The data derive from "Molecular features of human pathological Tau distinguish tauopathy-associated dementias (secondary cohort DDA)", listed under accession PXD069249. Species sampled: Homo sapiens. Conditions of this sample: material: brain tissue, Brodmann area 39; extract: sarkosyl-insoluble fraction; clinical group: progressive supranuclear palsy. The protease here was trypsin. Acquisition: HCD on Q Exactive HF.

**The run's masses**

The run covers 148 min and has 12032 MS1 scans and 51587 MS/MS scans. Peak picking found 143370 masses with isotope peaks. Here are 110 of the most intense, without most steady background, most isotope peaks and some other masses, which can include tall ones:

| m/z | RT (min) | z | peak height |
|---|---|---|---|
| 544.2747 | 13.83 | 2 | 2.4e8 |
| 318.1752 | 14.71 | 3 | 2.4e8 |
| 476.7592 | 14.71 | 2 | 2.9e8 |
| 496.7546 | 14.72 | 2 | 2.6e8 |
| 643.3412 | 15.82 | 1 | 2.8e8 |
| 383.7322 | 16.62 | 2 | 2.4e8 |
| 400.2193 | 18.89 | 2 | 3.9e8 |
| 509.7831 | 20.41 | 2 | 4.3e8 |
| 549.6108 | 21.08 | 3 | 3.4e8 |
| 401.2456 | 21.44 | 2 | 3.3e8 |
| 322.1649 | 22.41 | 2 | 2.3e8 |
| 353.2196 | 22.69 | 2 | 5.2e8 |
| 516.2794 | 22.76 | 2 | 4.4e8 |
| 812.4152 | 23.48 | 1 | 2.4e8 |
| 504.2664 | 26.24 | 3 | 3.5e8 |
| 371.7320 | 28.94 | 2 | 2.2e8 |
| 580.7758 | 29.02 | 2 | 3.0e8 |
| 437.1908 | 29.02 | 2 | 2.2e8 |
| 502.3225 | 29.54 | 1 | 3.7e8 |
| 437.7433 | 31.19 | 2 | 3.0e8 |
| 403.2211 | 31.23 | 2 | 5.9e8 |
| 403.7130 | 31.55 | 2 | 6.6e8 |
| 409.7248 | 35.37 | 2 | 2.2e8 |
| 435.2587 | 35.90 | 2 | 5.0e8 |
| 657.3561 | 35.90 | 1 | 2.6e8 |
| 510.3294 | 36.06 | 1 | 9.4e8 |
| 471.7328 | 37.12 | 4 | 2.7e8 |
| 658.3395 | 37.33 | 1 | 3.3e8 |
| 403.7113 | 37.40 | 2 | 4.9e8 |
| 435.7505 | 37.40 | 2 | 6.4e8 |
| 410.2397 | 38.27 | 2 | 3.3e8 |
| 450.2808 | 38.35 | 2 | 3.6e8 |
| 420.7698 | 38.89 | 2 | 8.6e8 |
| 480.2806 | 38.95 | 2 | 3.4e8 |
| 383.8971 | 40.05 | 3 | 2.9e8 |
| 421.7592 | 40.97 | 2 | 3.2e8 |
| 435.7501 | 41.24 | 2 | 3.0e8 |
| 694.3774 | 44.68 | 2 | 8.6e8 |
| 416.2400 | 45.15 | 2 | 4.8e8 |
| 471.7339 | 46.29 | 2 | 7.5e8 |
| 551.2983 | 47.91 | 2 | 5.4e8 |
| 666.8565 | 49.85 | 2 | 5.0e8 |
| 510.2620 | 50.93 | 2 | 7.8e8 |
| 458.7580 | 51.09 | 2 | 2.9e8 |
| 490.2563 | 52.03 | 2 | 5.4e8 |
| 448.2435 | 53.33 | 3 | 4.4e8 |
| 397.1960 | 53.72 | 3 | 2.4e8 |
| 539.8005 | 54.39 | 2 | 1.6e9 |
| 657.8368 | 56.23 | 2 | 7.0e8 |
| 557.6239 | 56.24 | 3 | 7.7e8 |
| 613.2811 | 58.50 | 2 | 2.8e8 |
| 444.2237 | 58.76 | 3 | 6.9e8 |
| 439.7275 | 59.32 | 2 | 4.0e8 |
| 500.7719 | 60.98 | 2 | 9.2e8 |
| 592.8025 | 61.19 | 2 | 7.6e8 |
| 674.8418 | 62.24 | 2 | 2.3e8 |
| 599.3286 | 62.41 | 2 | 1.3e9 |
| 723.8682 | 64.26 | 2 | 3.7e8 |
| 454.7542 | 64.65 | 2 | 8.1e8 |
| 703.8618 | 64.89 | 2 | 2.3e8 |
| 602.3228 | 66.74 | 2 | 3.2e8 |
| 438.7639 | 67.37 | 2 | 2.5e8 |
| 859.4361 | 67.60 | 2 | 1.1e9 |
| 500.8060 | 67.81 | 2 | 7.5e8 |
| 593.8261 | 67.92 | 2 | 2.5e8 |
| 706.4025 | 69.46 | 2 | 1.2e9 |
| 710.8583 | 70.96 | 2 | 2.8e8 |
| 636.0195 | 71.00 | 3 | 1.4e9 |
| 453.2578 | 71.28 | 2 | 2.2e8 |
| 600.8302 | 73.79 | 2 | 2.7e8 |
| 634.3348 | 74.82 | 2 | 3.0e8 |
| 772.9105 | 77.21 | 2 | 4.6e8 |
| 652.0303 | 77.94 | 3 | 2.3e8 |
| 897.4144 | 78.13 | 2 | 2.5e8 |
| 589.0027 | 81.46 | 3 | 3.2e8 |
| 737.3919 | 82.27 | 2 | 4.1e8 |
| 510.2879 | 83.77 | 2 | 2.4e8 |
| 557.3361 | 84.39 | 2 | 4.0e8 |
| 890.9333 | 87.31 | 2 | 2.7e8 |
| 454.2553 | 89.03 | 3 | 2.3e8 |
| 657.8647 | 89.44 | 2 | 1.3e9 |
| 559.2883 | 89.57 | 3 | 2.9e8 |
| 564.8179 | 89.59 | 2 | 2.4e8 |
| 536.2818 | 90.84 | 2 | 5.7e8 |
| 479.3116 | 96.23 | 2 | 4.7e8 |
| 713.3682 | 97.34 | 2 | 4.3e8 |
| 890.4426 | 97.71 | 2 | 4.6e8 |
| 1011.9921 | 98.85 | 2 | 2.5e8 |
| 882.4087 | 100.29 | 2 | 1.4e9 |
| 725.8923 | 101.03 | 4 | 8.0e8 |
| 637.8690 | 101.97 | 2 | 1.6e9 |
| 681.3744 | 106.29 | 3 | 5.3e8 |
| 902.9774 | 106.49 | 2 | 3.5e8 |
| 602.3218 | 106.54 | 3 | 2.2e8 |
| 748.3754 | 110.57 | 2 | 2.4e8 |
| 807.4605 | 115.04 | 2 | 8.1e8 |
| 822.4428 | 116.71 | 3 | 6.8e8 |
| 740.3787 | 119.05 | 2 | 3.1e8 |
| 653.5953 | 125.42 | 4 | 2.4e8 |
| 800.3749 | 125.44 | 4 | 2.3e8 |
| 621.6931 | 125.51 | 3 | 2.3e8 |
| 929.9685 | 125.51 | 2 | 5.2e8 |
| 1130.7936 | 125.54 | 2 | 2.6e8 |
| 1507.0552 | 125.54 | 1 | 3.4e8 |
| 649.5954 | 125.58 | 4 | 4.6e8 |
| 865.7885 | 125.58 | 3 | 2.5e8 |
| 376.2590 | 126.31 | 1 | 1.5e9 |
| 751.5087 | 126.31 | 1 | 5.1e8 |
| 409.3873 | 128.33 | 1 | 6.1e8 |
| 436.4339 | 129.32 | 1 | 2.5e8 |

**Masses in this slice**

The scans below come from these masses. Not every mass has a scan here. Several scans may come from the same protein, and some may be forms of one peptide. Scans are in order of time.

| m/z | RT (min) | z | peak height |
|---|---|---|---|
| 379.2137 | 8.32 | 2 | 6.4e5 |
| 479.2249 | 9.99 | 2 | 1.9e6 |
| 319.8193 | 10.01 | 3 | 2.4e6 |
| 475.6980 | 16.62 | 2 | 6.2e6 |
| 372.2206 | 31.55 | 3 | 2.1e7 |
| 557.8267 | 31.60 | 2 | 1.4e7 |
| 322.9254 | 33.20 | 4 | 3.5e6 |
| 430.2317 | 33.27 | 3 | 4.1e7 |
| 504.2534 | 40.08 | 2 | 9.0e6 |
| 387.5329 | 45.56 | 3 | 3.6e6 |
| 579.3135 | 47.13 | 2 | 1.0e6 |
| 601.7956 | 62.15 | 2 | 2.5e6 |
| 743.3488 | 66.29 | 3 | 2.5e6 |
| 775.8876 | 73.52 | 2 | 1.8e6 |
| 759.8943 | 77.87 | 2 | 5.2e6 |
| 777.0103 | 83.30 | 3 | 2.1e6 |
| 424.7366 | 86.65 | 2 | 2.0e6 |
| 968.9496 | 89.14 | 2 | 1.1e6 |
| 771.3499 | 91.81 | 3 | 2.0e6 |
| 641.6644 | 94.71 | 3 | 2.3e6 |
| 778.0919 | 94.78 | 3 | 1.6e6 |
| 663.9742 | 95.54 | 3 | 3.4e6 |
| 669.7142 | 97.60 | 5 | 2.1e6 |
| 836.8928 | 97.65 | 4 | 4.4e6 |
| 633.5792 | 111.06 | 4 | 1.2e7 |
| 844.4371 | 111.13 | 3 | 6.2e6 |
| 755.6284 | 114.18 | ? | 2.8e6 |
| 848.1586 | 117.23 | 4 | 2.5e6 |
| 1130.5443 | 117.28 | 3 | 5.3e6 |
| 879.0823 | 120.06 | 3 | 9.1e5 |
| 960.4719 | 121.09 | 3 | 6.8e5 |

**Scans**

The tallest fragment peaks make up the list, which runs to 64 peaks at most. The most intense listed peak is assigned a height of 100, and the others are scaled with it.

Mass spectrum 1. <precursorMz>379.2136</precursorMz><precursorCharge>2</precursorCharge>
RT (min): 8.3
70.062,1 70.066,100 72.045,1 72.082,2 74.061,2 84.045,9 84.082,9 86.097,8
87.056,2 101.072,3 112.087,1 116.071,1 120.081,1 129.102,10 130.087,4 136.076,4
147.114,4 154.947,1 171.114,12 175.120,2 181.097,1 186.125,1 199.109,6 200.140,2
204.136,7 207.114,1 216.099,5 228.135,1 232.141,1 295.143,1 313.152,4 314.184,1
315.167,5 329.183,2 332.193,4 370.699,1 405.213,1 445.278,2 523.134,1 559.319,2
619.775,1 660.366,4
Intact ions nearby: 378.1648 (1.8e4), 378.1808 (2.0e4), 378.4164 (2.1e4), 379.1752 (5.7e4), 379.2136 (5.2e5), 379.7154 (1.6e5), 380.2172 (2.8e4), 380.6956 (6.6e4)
Best match: PTNLQGK
Confidence: 99%
Next best: none close
Protein: Spectrin alpha chain, non-erythrocytic 1 (SPTAN1, Q13813) (or a close relative)
Peak annotations:
147.11 → y_1
204.14 → y_2
332.19 → y_3
445.28 → y_4
559.32 → y_5
660.37 → y_6
199.11 → b_2
313.15 → b_3
129.10 → y_1-H2O
130.09 → y_1-NH3
186.13 → y_2-H2O
314.18 → y_3-H2O
315.17 → y_3-NH3
181.10 → b_2-H2O
295.14 → b_3-H2O
171.11 → a_2
370.70 → parent-NH3++
200.14 → int(NL-CO)
216.10 → int(TN)
228.14 → int(NL)
329.18 → int(TNL)
70.07 → immonium P
74.06 → immonium T
84.05 → immonium Q-NH3
84.08 → immonium K-NH3
86.10 → immonium L/I
87.06 → immonium N
101.07 → immonium Q

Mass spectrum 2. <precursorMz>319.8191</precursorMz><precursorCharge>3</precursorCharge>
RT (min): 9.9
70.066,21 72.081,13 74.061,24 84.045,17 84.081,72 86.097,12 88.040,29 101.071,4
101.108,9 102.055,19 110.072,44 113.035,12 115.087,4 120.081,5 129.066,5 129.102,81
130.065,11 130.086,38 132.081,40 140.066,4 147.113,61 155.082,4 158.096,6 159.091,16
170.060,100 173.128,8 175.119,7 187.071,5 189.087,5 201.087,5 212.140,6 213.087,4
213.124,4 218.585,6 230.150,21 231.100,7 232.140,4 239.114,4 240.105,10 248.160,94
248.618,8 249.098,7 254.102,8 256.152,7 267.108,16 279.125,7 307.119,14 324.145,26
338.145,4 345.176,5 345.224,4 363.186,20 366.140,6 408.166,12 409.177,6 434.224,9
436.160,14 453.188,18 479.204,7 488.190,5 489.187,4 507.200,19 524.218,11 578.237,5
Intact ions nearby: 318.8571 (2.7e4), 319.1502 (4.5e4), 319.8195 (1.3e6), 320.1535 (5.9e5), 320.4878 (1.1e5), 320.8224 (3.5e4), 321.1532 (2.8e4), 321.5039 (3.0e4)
Best match: WHEAADTK
Confidence: 99%
Next best: none close
Protein: Dihydropyrimidinase-related protein 1 (CRMP1, Q14194)
Peak annotations:
147.11 → y_1
74.06 → y_1++
248.16 → y_2
363.19 → y_3
434.22 → y_4
324.15 → b_2
453.19 → b_3
129.10 → y_1-H2O
130.09 → y_1-NH3
230.15 → y_2-H2O
345.18 → y_3-H2O
338.15 → int(HEA)
84.05 → immonium E-H2O
84.08 → immonium K-NH3
88.04 → immonium D
101.11 → immonium K
102.06 → immonium E
110.07 → immonium H
159.09 → immonium W

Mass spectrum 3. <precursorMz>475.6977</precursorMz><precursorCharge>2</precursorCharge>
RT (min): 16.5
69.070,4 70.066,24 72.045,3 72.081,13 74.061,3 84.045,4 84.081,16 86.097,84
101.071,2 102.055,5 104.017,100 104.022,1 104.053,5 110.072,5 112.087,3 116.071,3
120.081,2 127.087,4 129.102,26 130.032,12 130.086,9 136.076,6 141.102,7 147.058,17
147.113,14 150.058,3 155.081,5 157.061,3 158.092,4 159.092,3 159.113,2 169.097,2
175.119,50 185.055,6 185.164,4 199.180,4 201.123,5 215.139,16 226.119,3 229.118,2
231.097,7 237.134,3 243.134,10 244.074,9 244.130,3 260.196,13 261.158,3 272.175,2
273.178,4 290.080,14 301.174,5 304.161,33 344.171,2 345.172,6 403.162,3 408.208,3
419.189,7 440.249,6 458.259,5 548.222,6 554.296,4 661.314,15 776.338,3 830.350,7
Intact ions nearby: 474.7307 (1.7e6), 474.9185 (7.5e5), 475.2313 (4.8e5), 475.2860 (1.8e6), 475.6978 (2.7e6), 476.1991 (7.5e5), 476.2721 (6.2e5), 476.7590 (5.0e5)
Best match: C(+71.04)DLEDER
Confidence: 99%
Next best: none close
Protein: Ras-related protein Rap-1A (RAP1A, P62834) (or a close relative)
Peak annotations:
175.12 → y_1
304.16 → y_2
419.19 → y_3
661.31 → y_5
776.34 → y_6
290.08 → b_2
403.16 → b_3
158.09 → y_1-NH3
147.06 → a_1
84.05 → immonium E-H2O
86.10 → immonium L/I
102.06 → immonium E
112.09 → immonium R-NH3

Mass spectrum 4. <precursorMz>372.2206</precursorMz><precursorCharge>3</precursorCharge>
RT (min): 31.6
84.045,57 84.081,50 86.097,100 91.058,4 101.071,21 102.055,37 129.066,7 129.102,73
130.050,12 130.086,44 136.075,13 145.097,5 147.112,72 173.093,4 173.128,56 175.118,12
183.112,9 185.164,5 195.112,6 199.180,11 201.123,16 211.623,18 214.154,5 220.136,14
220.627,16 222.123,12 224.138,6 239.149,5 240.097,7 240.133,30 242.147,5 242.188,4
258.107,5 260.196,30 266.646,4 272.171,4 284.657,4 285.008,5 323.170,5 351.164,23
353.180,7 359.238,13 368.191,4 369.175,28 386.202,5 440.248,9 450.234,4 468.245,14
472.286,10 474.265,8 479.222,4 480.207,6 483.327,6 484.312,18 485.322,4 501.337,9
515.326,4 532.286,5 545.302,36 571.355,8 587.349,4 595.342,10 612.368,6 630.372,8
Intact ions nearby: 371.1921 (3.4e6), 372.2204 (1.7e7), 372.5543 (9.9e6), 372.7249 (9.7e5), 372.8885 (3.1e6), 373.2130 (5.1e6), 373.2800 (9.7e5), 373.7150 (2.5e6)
Best match: QKEVEQLIK
Confidence: 99%
Next best: none close
Protein: Proteasome subunit alpha type-4 (PSMA4, P25789)
Peak annotations:
147.11 → y_1
260.20 → y_2
501.34 → y_4
386.20 → b_3
129.10 → y_1-H2O
130.09 → y_1-NH3
242.19 → y_2-H2O
483.33 → y_4-H2O
484.31 → y_4-NH3
612.37 → y_5-H2O
239.15 → b_2-H2O
240.13 → b_2-NH3
368.19 → b_3-H2O
369.18 → b_3-NH3
468.25 → b_4-NH3
101.07 → a_1
84.05 → immonium E-H2O
84.08 → immonium K-NH3
86.10 → immonium L/I
102.06 → immonium E

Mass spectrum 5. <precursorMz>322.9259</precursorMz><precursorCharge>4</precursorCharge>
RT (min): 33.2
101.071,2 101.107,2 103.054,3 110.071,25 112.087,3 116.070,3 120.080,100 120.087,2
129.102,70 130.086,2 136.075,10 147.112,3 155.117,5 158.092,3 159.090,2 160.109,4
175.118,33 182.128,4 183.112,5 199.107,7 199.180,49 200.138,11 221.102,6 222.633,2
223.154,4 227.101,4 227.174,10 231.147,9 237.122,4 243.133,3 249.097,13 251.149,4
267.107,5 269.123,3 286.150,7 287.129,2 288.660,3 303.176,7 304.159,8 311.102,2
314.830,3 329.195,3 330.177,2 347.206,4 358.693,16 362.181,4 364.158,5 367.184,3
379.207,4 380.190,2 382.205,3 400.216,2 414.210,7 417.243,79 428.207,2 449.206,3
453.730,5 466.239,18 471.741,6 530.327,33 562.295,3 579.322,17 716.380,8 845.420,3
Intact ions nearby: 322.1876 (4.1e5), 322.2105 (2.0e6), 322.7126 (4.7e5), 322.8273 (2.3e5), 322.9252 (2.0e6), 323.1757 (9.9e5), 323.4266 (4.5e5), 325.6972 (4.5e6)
Best match: KAFPEHLYQR
Confidence: 99%
Next best: none close
Protein: Dihydropyrimidinase-related protein 1 (CRMP1, Q14194)
Peak annotations:
175.12 → y_1
303.18 → y_2
466.24 → y_3
579.32 → y_4
716.38 → y_5
358.69 → y_5++
845.42 → y_6
471.74 → y_7++
314.83 → y_7+++
200.14 → b_2
347.21 → b_3
222.63 → b_4++
158.09 → y_1-NH3
286.15 → y_2-NH3
562.30 → y_4-NH3
414.21 → y_6-H2O++
182.13 → b_2-H2O
183.11 → b_2-NH3
329.20 → b_3-H2O
330.18 → b_3-NH3
101.11 → a_1
199.11 → int(PE-CO)
223.15 → int(HL-CO)
227.10 → int(PE)
249.10 → int(EH-H2O)
251.15 → int(HL)
267.11 → int(EH)
362.18 → int(EHL-H2O)
364.16 → int(PEH)
380.19 → int(EHL)
101.07 → immonium Q
110.07 → immonium H
112.09 → immonium R-NH3
120.08 → immonium F
136.08 → immonium Y

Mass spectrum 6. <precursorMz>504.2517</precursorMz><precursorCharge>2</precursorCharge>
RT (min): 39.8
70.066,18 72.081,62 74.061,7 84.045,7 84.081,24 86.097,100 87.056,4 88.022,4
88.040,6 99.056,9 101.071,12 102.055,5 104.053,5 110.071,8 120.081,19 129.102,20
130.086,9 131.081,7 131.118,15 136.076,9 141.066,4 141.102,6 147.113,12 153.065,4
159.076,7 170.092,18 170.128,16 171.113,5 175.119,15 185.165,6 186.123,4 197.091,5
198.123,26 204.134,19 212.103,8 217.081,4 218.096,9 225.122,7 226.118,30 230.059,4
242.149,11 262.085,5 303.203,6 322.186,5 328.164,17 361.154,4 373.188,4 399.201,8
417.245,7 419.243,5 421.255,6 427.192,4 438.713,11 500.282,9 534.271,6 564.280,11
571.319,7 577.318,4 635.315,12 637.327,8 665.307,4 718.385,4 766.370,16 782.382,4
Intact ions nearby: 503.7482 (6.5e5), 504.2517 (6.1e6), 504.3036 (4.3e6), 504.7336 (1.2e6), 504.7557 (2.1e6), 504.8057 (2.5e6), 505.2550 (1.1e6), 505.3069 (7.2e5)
Best match: KPM(+15.99)EYAPR
Confidence: 20%
Next best: KP(+15.99)MEYAPR [10%]; another sequence or form [70%]
Localization is not certain.
Protein: Clarin-3 (CLRN3, Q8NCR9), if the peptide is right
Peak annotations (first sequence):
175.12 → y_1
635.32 → y_5
373.19 → b_3
665.31 → b_5
70.07 → immonium P
84.05 → immonium E-H2O
84.08 → immonium K-NH3
102.06 → immonium E
104.05 → immonium M
136.08 → immonium Y

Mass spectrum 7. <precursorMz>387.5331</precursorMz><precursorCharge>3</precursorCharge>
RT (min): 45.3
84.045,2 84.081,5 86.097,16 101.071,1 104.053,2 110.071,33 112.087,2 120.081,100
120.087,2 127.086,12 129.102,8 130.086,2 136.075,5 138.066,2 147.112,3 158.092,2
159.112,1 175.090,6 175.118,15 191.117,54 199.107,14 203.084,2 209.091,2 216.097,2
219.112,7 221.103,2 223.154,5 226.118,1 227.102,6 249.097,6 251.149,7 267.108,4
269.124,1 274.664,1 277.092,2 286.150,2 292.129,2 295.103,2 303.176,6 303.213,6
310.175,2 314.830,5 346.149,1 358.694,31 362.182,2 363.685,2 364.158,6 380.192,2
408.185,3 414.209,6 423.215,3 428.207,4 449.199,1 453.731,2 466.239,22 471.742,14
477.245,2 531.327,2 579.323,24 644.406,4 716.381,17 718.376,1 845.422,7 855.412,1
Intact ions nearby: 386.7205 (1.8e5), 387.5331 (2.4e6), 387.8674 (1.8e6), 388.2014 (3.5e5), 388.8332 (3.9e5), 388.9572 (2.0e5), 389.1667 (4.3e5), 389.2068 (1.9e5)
Compared with scan 5, this peptide measures about 128.10 Da lighter. Shared peaks include scan 5's y_2, y_3, y_4, y_5, y_5++, y_6, y_7++ and y_7+++. Shifted by that mass: that scan's b_3 to 219.11 (b_2 here).
Best match: AFPEHLYQR
Confidence: 99%
Next best: none close
Protein: Dihydropyrimidinase-related protein 1 (CRMP1, Q14194)
Peak annotations:
175.12 → y_1
303.18 → y_2
466.24 → y_3
579.32 → y_4
716.38 → y_5
358.69 → y_5++
845.42 → y_6
423.22 → y_6++
471.74 → y_7++
314.83 → y_7+++
219.11 → b_2
158.09 → y_1-NH3
286.15 → y_2-NH3
414.21 → y_6-H2O++
191.12 → a_2
199.11 → int(PE-CO)
209.09 → int(PE-H2O)
223.15 → int(HL-CO)
227.10 → int(PE)
249.10 → int(EH-H2O)
251.15 → int(HL)
267.11 → int(EH)
292.13 → int(YQ)
346.15 → int(PEH-H2O)
362.18 → int(EHL-H2O)
364.16 → int(PEH)
380.19 → int(EHL)
477.25 → int(PEHL)
84.05 → immonium E-H2O
86.10 → immonium L/I
101.07 → immonium Q
110.07 → immonium H
112.09 → immonium R-NH3
120.08 → immonium F
136.08 → immonium Y

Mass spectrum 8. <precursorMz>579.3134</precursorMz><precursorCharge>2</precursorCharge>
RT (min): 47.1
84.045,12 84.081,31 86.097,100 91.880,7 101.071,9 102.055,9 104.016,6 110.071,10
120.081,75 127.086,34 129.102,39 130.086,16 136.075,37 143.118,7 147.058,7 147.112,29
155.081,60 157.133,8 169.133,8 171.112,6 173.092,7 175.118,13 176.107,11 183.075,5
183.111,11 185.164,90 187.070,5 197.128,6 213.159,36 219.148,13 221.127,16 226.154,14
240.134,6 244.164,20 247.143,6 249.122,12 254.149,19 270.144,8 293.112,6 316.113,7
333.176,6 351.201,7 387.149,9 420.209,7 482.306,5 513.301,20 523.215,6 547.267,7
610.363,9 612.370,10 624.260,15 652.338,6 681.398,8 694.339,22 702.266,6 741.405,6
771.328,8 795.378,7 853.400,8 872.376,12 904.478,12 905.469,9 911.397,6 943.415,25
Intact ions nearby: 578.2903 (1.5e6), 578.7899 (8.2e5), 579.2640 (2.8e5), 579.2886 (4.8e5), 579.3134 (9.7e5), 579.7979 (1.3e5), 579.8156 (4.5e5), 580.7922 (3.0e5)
Best match: GPVYEVPATPK
Confidence: 99%
Next best: none close
Protein: Dihydropyrimidinase-related protein 1 (CRMP1, Q14194)
Peak annotations:
147.11 → y_1
244.16 → y_2
513.30 → y_5
612.37 → y_6
741.41 → y_7
904.48 → y_8
155.08 → b_2
254.15 → b_3
129.10 → y_1-H2O
130.09 → y_1-NH3
127.09 → a_2
226.15 → a_3
270.14 → int(PAT)
84.05 → immonium E-H2O
84.08 → immonium K-NH3
102.06 → immonium E
136.08 → immonium Y

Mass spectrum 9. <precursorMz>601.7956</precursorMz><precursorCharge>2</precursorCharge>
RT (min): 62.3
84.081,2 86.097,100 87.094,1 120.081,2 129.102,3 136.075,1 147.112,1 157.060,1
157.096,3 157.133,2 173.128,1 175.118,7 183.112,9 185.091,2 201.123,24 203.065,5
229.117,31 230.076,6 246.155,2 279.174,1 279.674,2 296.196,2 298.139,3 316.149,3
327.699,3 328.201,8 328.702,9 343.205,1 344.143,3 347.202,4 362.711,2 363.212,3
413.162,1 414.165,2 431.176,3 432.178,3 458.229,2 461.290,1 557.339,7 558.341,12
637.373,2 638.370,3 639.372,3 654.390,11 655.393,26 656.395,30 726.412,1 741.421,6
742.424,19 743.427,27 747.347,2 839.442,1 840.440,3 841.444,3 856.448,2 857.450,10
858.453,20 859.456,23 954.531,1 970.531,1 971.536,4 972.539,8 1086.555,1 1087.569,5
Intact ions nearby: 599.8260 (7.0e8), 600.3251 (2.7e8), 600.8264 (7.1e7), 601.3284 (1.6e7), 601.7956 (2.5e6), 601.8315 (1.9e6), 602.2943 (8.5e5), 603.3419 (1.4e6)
Best match: DDIQKM(+15.99)NPPK isolated at M+1
Confidence: 30%
Next best: another sequence or form [70%]
Protein: Myosin-9 (MYH9, P35579) (or a close relative), if the peptide is right
Peak annotations:
147.11 → y_1
858.45 → y_7
971.54 → y_8
1086.56 → y_9
344.14 → b_3
747.35 → b_6
129.10 → y_1-H2O
203.07 → a_2
316.15 → a_3
84.08 → immonium K-NH3
86.10 → immonium L/I
859.46 → y_7 isotope
972.54 → y_8 isotope

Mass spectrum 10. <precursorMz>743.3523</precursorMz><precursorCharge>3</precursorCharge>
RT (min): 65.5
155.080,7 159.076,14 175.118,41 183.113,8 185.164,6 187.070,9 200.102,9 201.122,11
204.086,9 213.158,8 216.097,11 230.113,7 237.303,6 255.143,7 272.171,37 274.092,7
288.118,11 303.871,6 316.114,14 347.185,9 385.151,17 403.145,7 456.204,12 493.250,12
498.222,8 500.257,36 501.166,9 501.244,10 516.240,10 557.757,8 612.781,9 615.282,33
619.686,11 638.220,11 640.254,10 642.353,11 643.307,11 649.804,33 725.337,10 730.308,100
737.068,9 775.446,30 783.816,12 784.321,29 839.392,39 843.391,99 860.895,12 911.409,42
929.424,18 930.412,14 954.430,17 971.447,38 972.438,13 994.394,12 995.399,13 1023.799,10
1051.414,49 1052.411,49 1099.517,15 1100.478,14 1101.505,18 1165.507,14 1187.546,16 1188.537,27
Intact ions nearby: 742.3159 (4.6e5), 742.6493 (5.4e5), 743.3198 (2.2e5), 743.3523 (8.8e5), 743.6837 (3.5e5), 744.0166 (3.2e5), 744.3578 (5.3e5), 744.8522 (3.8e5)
Best match: NLHQSN(+0.98)FSLSGAQIDDNNPR
Confidence: 70%
Next best: NLHQSNFSLSGAQIDDNNPR isolated at M+1 [15%]; N(+0.98)LHQSNFSLSGAQIDDNNPR [5%]
Protein: Dihydropyrimidinase-related protein 1 (CRMP1, Q14194)
Peak annotations (first sequence):
175.12 → y_1
272.17 → y_2
500.26 → y_4
615.28 → y_5
730.31 → y_6
843.39 → y_7
971.45 → y_8
1099.52 → y_10
493.25 → b_4
255.14 → y_2-NH3
954.43 → y_8-NH3
347.19 → b_3-H2O
456.20 → b_8-H2O++
183.11 → int(SL-H2O)
200.10 → int(AQ)
201.12 → int(SL)
216.10 → int(QS)

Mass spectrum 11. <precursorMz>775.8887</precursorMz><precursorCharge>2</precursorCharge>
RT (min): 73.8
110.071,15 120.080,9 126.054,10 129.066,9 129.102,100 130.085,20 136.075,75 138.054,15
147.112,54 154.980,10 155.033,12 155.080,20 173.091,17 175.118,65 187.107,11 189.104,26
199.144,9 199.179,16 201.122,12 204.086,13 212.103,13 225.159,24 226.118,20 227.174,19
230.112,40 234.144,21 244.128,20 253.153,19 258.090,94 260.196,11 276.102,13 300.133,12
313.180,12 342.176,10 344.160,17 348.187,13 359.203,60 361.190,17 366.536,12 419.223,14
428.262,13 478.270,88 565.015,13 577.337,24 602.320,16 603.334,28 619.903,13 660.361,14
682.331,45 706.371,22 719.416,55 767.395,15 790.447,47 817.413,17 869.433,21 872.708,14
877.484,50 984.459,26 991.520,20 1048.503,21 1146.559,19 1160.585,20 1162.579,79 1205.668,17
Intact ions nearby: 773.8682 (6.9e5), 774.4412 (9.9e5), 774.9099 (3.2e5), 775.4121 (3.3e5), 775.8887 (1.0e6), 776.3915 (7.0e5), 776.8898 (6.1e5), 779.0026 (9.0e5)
Best match: TC(+71.04)IGNNSAAAVSMLK
Confidence: 99%
Next best: none close
Protein: Proteasome subunit alpha type-4 (PSMA4, P25789)
Peak annotations:
147.11 → y_1
260.20 → y_2
478.27 → y_4
577.34 → y_5
719.42 → y_7
790.45 → y_8
877.48 → y_9
991.52 → y_10
1162.58 → y_12
276.10 → b_2
129.10 → y_1-H2O
130.09 → y_1-NH3
258.09 → b_2-H2O
361.19 → a_3
212.10 → int(SAA-H2O)
230.11 → int(SAA)

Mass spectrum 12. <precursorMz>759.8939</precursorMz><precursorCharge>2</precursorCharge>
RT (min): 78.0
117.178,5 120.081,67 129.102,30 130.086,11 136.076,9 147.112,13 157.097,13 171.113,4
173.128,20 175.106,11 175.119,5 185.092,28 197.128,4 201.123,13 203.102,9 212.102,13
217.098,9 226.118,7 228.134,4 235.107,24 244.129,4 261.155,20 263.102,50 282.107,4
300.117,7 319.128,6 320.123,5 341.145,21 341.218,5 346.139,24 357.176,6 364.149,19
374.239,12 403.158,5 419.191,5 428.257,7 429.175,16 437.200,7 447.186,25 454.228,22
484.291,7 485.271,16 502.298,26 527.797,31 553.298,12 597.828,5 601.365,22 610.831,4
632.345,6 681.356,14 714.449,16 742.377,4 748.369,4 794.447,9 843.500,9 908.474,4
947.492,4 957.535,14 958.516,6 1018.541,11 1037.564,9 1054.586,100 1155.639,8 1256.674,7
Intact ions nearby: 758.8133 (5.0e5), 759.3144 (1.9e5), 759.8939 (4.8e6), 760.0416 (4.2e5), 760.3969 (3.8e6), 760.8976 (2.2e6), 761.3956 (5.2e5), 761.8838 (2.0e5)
Best match: FDTTPNELVQLNK
Confidence: 99%
Next best: none close
Protein: Oxidation resistance protein 1 (OXR1, Q8N573)
Peak annotations:
147.11 → y_1
261.16 → y_2
374.24 → y_3
502.30 → y_4
601.37 → y_5
714.45 → y_6
843.50 → y_7
957.54 → y_8
1054.59 → y_9
527.80 → y_9++
1155.64 → y_10
1256.67 → y_11
263.10 → b_2
364.15 → b_3
129.10 → y_1-H2O
130.09 → y_1-NH3
244.13 → y_2-NH3
485.27 → y_4-NH3
1037.56 → y_9-NH3
346.14 → b_3-H2O
447.19 → b_4-H2O
235.11 → a_2
175.11 → int(TT-CO)
185.09 → int(TT-H2O)
203.10 → int(TT)
212.10 → int(PN)
228.13 → int(VQ)
341.15 → int(PNE)
341.22 → int(LVQ)
357.18 → int(NEL)
454.23 → int(PNEL)
553.30 → int(PNELV)
681.36 → int(PNELVQ)
120.08 → immonium F

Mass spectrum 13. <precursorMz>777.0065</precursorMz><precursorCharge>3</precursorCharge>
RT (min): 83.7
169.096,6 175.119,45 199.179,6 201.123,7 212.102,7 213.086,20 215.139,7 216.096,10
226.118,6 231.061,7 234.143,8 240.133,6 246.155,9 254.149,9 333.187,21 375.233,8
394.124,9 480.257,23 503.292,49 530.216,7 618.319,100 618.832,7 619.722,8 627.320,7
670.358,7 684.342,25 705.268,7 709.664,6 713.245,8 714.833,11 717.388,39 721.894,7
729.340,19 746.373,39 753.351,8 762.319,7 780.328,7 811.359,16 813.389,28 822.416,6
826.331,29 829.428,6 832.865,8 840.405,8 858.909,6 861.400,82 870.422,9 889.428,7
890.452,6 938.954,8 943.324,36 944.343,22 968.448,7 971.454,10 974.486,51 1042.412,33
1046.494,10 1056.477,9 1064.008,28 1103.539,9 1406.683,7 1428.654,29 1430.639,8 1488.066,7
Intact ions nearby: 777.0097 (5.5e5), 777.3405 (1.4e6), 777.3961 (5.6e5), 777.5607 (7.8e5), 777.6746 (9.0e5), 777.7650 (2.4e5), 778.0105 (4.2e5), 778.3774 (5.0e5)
Best match: N(+0.98)DYATM(+15.99)LPDSTEIDQDTINR
Confidence: 98%
Next best: none close
Protein: Collagen alpha-2(VI) chain (COL6A2, P12110)
Peak annotations:
175.12 → y_1
503.29 → y_4
618.32 → y_5
746.37 → y_6
861.40 → y_7
974.49 → y_8
1103.54 → y_9
968.45 → y_17++
231.06 → b_2
394.12 → b_3
713.25 → b_6
826.33 → b_7
213.09 → int(PD)
215.14 → int(TI)

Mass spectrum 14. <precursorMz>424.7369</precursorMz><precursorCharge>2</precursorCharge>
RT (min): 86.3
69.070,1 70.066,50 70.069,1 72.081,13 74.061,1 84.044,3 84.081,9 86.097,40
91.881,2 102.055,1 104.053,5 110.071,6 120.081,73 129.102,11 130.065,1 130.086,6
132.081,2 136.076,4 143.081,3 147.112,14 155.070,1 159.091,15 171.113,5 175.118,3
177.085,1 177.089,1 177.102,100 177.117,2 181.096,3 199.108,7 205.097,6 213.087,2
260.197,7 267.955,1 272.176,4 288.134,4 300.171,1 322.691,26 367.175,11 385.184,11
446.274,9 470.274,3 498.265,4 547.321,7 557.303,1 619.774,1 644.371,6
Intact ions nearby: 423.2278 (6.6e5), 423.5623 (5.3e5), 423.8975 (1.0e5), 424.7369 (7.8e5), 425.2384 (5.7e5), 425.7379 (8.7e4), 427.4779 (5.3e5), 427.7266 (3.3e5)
Best match: GFPTWLK
Confidence: 98%
Next best: none close
Protein: Ezrin (EZR, P15311)
Peak annotations:
147.11 → y_1
260.20 → y_2
446.27 → y_3
547.32 → y_4
644.37 → y_5
322.69 → y_5++
205.10 → b_2
129.10 → y_1-H2O
130.09 → y_1-NH3
385.18 → b_4-H2O
177.10 → a_2
171.11 → int(PT-CO)
181.10 → int(PT-H2O)
199.11 → int(PT)
272.18 → int(WL-CO)
288.13 → int(TW)
300.17 → int(WL)
70.07 → immonium P
74.06 → immonium T
84.08 → immonium K-NH3
86.10 → immonium L/I
120.08 → immonium F
159.09 → immonium W

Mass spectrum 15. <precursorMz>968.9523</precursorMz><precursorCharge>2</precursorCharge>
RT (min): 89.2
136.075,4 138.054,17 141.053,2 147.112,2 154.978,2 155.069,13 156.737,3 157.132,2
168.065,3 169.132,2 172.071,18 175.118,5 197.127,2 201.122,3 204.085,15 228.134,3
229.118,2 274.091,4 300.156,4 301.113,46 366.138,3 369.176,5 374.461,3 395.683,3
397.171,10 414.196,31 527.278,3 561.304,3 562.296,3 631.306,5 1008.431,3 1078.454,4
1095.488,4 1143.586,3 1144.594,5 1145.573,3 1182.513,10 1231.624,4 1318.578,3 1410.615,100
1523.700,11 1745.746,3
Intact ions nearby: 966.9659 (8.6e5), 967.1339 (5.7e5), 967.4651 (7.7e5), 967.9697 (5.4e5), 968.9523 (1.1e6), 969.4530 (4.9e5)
Best match: NGEIIPMSSEFTPETER
Confidence: 99%
Next best: none close
Protein: Protein phosphatase 1H (PPM1H, Q9ULR3)
Peak annotations:
175.12 → y_1
631.31 → y_5
1095.49 → y_9
1182.51 → y_10
1410.62 → y_12
1523.70 → y_13
172.07 → b_2
301.11 → b_3
414.20 → b_4
527.28 → b_5
1078.45 → y_9-NH3
397.17 → b_4-NH3
1745.75 → b_16-NH3
300.16 → int(GEI)

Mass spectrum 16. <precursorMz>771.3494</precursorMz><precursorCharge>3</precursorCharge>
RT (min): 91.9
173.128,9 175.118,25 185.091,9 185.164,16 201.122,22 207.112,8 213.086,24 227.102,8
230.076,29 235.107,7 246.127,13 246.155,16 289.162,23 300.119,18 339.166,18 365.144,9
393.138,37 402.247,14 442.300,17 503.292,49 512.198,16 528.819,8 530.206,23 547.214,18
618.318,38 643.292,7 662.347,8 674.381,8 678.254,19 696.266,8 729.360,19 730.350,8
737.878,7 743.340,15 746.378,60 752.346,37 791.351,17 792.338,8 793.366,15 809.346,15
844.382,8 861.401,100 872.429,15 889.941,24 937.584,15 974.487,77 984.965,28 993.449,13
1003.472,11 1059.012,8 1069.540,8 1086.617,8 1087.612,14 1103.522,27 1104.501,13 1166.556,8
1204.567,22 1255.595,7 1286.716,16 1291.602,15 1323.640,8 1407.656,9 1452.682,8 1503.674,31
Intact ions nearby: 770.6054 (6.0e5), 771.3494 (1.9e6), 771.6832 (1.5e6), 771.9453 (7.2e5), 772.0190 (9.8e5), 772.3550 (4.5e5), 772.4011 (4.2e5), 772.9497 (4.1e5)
Compared with scan 13, this peptide measures about 16.97 Da lighter. Recurring here: scan 13's y_1, y_4, y_5, y_6, y_7, y_8 and y_9. Moved by the same mass: scan 13's b_6 to 696.27, b_7 to 809.35.
Best match: NDYATMLPDSTEIDQDTINR
Confidence: 99%
Next best: none close
Protein: Collagen alpha-2(VI) chain (COL6A2, P12110)
Peak annotations:
175.12 → y_1
289.16 → y_2
402.25 → y_3
503.29 → y_4
618.32 → y_5
746.38 → y_6
861.40 → y_7
974.49 → y_8
1103.52 → y_9
1204.57 → y_10
1291.60 → y_11
1503.67 → y_13
752.35 → y_13++
230.08 → b_2
393.14 → b_3
696.27 → b_6
809.35 → b_7
729.36 → y_6-NH3
844.38 → y_7-NH3
743.34 → y_13-H2O++
547.21 → b_5-H2O
678.25 → b_6-H2O
365.14 → a_3
185.09 → int(PD-CO)
207.11 → int(YA-CO)
213.09 → int(PD)
235.11 → int(YA)
300.12 → int(PDS)
530.21 → int(PDSTE)
643.29 → int(PDSTEI)

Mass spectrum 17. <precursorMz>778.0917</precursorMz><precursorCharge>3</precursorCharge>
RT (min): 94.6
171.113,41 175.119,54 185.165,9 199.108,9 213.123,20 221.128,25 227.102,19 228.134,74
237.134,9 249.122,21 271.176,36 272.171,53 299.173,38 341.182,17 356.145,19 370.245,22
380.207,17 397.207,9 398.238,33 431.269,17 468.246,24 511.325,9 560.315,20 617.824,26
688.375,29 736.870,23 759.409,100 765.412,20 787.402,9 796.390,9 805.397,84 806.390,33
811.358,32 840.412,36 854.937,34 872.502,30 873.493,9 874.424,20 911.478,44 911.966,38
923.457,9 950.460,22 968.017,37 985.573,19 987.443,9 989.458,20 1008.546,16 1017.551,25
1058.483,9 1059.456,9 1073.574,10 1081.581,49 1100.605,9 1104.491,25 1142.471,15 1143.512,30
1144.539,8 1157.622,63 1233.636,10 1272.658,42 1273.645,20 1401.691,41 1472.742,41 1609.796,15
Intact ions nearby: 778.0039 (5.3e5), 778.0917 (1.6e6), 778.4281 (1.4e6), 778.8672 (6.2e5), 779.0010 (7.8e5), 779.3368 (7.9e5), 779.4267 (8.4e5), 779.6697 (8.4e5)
Best match: GLGAVILVHAEN(+0.98)GDLIAQEQKR
Confidence: 99%
Next best: none close
Protein: Dihydropyrimidinase-related protein 1 (CRMP1, Q14194)
Peak annotations:
175.12 → y_1
431.27 → y_3
560.32 → y_4
688.38 → y_5
759.41 → y_6
380.21 → y_6++
872.50 → y_7
985.57 → y_8
1100.61 → y_9
1157.62 → y_10
1272.66 → y_11
1401.69 → y_12
1472.74 → y_13
736.87 → y_13++
1609.80 → y_14
805.40 → y_14++
854.94 → y_15++
911.48 → y_16++
968.02 → y_17++
1017.55 → y_18++
1081.58 → y_20++
171.11 → b_2
228.13 → b_3
299.17 → b_4
398.24 → b_5
511.33 → b_6
796.39 → y_14-H2O++
1008.55 → y_18-H2O++
271.18 → a_4
370.25 → a_5
237.13 → int(VH)

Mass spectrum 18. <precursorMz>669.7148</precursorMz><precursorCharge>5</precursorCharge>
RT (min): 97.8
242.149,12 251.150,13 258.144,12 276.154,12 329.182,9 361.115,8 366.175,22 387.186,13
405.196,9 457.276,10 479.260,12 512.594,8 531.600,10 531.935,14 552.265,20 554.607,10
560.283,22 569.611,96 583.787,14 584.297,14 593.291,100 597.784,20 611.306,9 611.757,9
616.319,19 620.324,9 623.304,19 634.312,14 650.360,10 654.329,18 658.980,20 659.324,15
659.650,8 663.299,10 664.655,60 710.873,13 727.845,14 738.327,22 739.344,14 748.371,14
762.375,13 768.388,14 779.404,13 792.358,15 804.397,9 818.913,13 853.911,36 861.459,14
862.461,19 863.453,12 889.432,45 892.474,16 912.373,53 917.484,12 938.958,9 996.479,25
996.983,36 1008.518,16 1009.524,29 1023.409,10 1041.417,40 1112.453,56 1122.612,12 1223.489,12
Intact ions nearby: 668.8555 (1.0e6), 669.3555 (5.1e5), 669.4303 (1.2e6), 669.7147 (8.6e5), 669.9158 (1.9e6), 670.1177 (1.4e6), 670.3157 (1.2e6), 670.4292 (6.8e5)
Best match: HIDIHPENTHILDGNAVDLQAEC(+71.04)DAFEEK
Confidence: 99%
Next best: none close
Protein: Glucosamine-6-phosphate deaminase 1 (GNPDA1, P46926)
Peak annotations:
276.15 → y_2
405.20 → y_3
552.27 → y_4
623.30 → y_5
738.33 → y_6
912.37 → y_7
1041.42 → y_8
1112.45 → y_9
251.15 → b_2
366.18 → b_3
479.26 → b_4
616.32 → b_5
597.78 → b_10++
654.33 → b_11++
710.87 → b_12++
768.39 → b_13++
512.59 → b_13+++
531.60 → b_14+++
853.91 → b_15++
569.61 → b_15+++
889.43 → b_16++
593.29 → b_16+++
938.96 → b_17++
996.48 → b_18++
664.66 → b_18+++
258.14 → y_2-H2O
387.19 → y_3-H2O
1023.41 → y_8-H2O
1223.49 → y_10-NH3
611.76 → y_10-H2O++
242.15 → int(LQ)
361.12 → int(C(+71.04)DA)
531.94 → b_14+++ isotope
996.98 → b_18++ isotope

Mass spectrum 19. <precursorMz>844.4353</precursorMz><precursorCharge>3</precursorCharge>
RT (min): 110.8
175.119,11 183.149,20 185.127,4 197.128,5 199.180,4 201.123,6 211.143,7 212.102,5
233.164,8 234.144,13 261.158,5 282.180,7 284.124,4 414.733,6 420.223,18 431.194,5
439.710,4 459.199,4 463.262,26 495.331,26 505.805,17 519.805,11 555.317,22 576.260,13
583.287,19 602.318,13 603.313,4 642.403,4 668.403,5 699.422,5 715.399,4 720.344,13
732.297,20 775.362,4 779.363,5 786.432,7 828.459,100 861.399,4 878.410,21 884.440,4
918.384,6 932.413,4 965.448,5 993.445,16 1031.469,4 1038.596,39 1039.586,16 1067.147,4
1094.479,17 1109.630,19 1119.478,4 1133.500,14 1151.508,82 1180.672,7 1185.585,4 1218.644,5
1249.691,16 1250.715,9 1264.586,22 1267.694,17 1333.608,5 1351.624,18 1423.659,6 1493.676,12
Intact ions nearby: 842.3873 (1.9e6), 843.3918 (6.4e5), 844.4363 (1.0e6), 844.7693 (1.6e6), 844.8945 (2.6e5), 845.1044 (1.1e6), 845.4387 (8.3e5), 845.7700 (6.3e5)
Best match: KGPLVFGEPIAASLGTDGTHYWSK
Confidence: 99%
Next best: none close
Protein: Dihydropyrimidinase-related protein 1 (CRMP1, Q14194)
Peak annotations:
234.14 → y_2
420.22 → y_3
583.29 → y_4
720.34 → y_5
878.41 → y_7
439.71 → y_7++
993.45 → y_8
1094.48 → y_9
1151.51 → y_10
576.26 → y_10++
1264.59 → y_11
1351.62 → y_12
1493.68 → y_14
495.33 → b_5
642.40 → b_6
699.42 → b_7
828.46 → b_8
414.73 → b_8++
463.26 → b_9++
1038.60 → b_10
519.81 → b_10++
1109.63 → b_11
555.32 → b_11++
1180.67 → b_12
1267.69 → b_13
861.40 → y_7-NH3
431.19 → y_7-NH3++
1133.50 → y_10-H2O
1333.61 → y_12-H2O
1249.69 → b_13-H2O
183.15 → int(PL-CO)
185.13 → int(IA)
201.12 → int(SL)
211.14 → int(PL)
282.18 → int(PIA)
284.12 → int(GEP)
459.20 → int(GTHY)

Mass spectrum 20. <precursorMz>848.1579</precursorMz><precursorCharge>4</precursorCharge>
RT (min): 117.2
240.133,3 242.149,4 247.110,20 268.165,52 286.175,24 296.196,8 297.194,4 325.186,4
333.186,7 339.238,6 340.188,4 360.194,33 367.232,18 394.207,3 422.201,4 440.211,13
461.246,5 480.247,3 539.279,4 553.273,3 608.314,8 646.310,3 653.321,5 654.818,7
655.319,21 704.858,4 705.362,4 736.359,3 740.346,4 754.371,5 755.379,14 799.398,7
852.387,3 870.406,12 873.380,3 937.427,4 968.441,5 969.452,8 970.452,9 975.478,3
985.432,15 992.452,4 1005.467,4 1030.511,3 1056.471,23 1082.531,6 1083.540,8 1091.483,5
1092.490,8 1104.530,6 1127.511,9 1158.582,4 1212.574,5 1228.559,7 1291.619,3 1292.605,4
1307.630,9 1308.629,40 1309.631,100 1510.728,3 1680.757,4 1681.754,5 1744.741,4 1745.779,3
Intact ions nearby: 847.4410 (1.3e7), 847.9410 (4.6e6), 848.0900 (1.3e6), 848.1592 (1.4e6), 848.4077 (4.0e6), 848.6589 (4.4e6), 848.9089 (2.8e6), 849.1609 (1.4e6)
Best match: M(+15.99)VIPGGIDVNTYLQKPSQGM(+15.99)TAADDFFQGTR
Confidence: 90%
Next best: none close
Protein: Dihydropyrimidinase-related protein 1 (CRMP1, Q14194)
Peak annotations:
333.19 → y_3
461.25 → y_4
608.31 → y_5
755.38 → y_6
870.41 → y_7
985.43 → y_8
1056.47 → y_9
1127.51 → y_10
1228.56 → y_11
1744.74 → y_16
247.11 → b_2
360.19 → b_3
799.40 → b_8
1680.76 → y_16-CH4SO
992.45 → y_18-NH3++
296.20 → b_3-CH4SO
553.27 → b_6-H2O
242.15 → int(LQ)
268.17 → int(IPG)
325.19 → int(IPGG)
367.23 → int(VIPG)
440.21 → int(PGGID)
539.28 → int(PGGIDV)
1681.75 → y_16-CH4SO isotope

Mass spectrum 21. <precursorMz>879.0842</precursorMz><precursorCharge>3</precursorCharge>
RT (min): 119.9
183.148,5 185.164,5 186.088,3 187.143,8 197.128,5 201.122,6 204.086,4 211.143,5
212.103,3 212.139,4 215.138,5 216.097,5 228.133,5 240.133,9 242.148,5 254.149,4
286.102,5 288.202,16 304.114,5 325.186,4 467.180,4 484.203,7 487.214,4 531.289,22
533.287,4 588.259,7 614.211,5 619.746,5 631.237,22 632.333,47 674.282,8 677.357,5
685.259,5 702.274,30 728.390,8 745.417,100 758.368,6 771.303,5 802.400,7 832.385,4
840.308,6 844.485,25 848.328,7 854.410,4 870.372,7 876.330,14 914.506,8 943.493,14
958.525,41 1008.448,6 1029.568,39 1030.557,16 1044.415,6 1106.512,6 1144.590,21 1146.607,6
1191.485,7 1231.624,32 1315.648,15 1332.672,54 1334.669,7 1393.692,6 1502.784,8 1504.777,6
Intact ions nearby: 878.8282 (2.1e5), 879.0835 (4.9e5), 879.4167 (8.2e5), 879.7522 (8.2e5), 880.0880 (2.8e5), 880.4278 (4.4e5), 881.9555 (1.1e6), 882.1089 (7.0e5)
Best match: (+27.99)-LNEDMAC(+71.04)SVAGITSDANVLTNELR
Confidence: 40%
Next best: another sequence or form [60%]
Protein: Proteasome subunit alpha type-4 (PSMA4, P25789), if the peptide is right
Peak annotations:
288.20 → y_2
531.29 → y_4
632.33 → y_5
745.42 → y_6
844.49 → y_7
958.53 → y_8
1029.57 → y_9
1144.59 → y_10
1231.62 → y_11
1332.67 → y_12
1502.78 → y_14
631.24 → b_5
702.27 → b_6
728.39 → y_6-NH3
1315.65 → y_12-NH3
614.21 → b_5-NH3
1044.42 → b_9-H2O
228.13 → a_2
674.28 → a_6
186.09 → int(AN)
187.14 → int(IT-CO)
197.13 → int(IT-H2O)
215.14 → int(IT)
216.10 → int(TN)
242.15 → int(AGI)
286.10 → int(TSD-H2O)
304.11 → int(TSD)

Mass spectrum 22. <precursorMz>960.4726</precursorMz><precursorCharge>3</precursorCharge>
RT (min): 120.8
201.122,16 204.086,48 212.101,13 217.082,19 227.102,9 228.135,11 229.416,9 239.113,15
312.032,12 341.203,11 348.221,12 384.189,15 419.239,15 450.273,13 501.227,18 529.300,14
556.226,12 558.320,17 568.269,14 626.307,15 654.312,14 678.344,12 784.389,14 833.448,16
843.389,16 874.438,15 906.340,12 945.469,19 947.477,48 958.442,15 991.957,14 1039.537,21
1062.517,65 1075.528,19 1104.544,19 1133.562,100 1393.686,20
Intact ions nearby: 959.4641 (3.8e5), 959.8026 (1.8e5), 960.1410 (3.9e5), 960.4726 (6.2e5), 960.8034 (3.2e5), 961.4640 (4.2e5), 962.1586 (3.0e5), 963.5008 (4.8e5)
Best match: TDLNNLEM(+15.99)AIKEDQIADNFQGISGPK isolated at M+2
Confidence: 55%
Next best: another sequence or form [45%]
Protein: Oxidation resistance protein 1 (OXR1, Q8N573), if the peptide is right
Peak annotations:
558.32 → y_6
833.45 → y_8
947.48 → y_9
1062.52 → y_10
1133.56 → y_11
217.08 → b_2
654.31 → b_6-NH3
501.23 → int(KEDQ)

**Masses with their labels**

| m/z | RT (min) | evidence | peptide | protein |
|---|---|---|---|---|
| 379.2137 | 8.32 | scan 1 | PTNLQGK | SPTAN1 (or a close relative) |
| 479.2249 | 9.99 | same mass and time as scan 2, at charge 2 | WHEAADTK | CRMP1 |
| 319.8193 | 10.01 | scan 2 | WHEAADTK | CRMP1 |
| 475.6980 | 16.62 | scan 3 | C(+71.04)DLEDER | RAP1A (or a close relative) |
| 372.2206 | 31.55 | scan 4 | QKEVEQLIK | PSMA4 |
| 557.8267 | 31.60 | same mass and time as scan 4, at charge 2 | QKEVEQLIK | PSMA4 |
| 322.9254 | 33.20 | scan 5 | KAFPEHLYQR | CRMP1 |
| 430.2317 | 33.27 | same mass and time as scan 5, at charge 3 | KAFPEHLYQR | CRMP1 |
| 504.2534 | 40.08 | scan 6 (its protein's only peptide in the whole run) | KPM(+15.99)EYAPR (only a guess) | CLRN3, if the peptide is right (rests on one peptide) |
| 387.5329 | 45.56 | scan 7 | AFPEHLYQR | CRMP1 |
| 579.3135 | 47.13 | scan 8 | GPVYEVPATPK | CRMP1 |
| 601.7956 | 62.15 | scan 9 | DDIQKM(+15.99)NPPK isolated at M+1 (only a guess) | MYH9 (or a close relative), if the peptide is right |
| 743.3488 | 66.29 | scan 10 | NLHQSN(+0.98)FSLSGAQIDDNNPR (modification uncertain) | CRMP1 |
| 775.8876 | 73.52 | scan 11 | TC(+71.04)IGNNSAAAVSMLK | PSMA4 |
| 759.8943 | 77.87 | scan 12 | FDTTPNELVQLNK | OXR1 |
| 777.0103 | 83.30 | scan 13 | N(+0.98)DYATM(+15.99)LPDSTEIDQDTINR | COL6A2 |
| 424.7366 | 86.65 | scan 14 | GFPTWLK | EZR |
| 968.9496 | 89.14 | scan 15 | NGEIIPMSSEFTPETER | PPM1H |
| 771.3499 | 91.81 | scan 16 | NDYATMLPDSTEIDQDTINR | COL6A2 |
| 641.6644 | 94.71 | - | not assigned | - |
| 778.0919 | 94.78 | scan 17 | GLGAVILVHAEN(+0.98)GDLIAQEQKR | CRMP1 |
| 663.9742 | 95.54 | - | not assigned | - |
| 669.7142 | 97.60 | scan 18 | HIDIHPENTHILDGNAVDLQAEC(+71.04)DAFEEK | GNPDA1 |
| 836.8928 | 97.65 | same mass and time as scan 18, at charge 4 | HIDIHPENTHILDGNAVDLQAEC(+71.04)DAFEEK | GNPDA1 |
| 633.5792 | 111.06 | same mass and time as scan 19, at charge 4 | KGPLVFGEPIAASLGTDGTHYWSK | CRMP1 |
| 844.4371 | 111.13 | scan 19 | KGPLVFGEPIAASLGTDGTHYWSK | CRMP1 |
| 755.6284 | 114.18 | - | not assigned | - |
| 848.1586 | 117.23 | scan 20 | M(+15.99)VIPGGIDVNTYLQKPSQGM(+15.99)TAADDFFQGTR | CRMP1 |
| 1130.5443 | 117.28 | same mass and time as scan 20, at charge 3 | M(+15.99)VIPGGIDVNTYLQKPSQGM(+15.99)TAADDFFQGTR | CRMP1 |
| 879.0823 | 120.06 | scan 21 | (+27.99)-LNEDMAC(+71.04)SVAGITSDANVLTNELR (only a guess) | PSMA4, if the peptide is right |
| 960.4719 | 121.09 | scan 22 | TDLNNLEM(+15.99)AIKEDQIADNFQGISGPK isolated at M+2 (uncertain) | OXR1, if the peptide is right |

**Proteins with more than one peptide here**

- Scans 2, 5, 7, 8, 10, 17, 19 and 20: 8 peptides of Dihydropyrimidinase-related protein 1 (CRMP1, Q14194). These scans cover residues 64-94, 123-130, 190-211, 270-293, 472-481, 501-511 and 533-552 of its 572 residues.
- Scans 4 and 11: 2 peptides of Proteasome subunit alpha type-4 (PSMA4, P25789). These scans cover residues 162-176 and 230-238 of its 261 residues. Scan 21 may belong here too.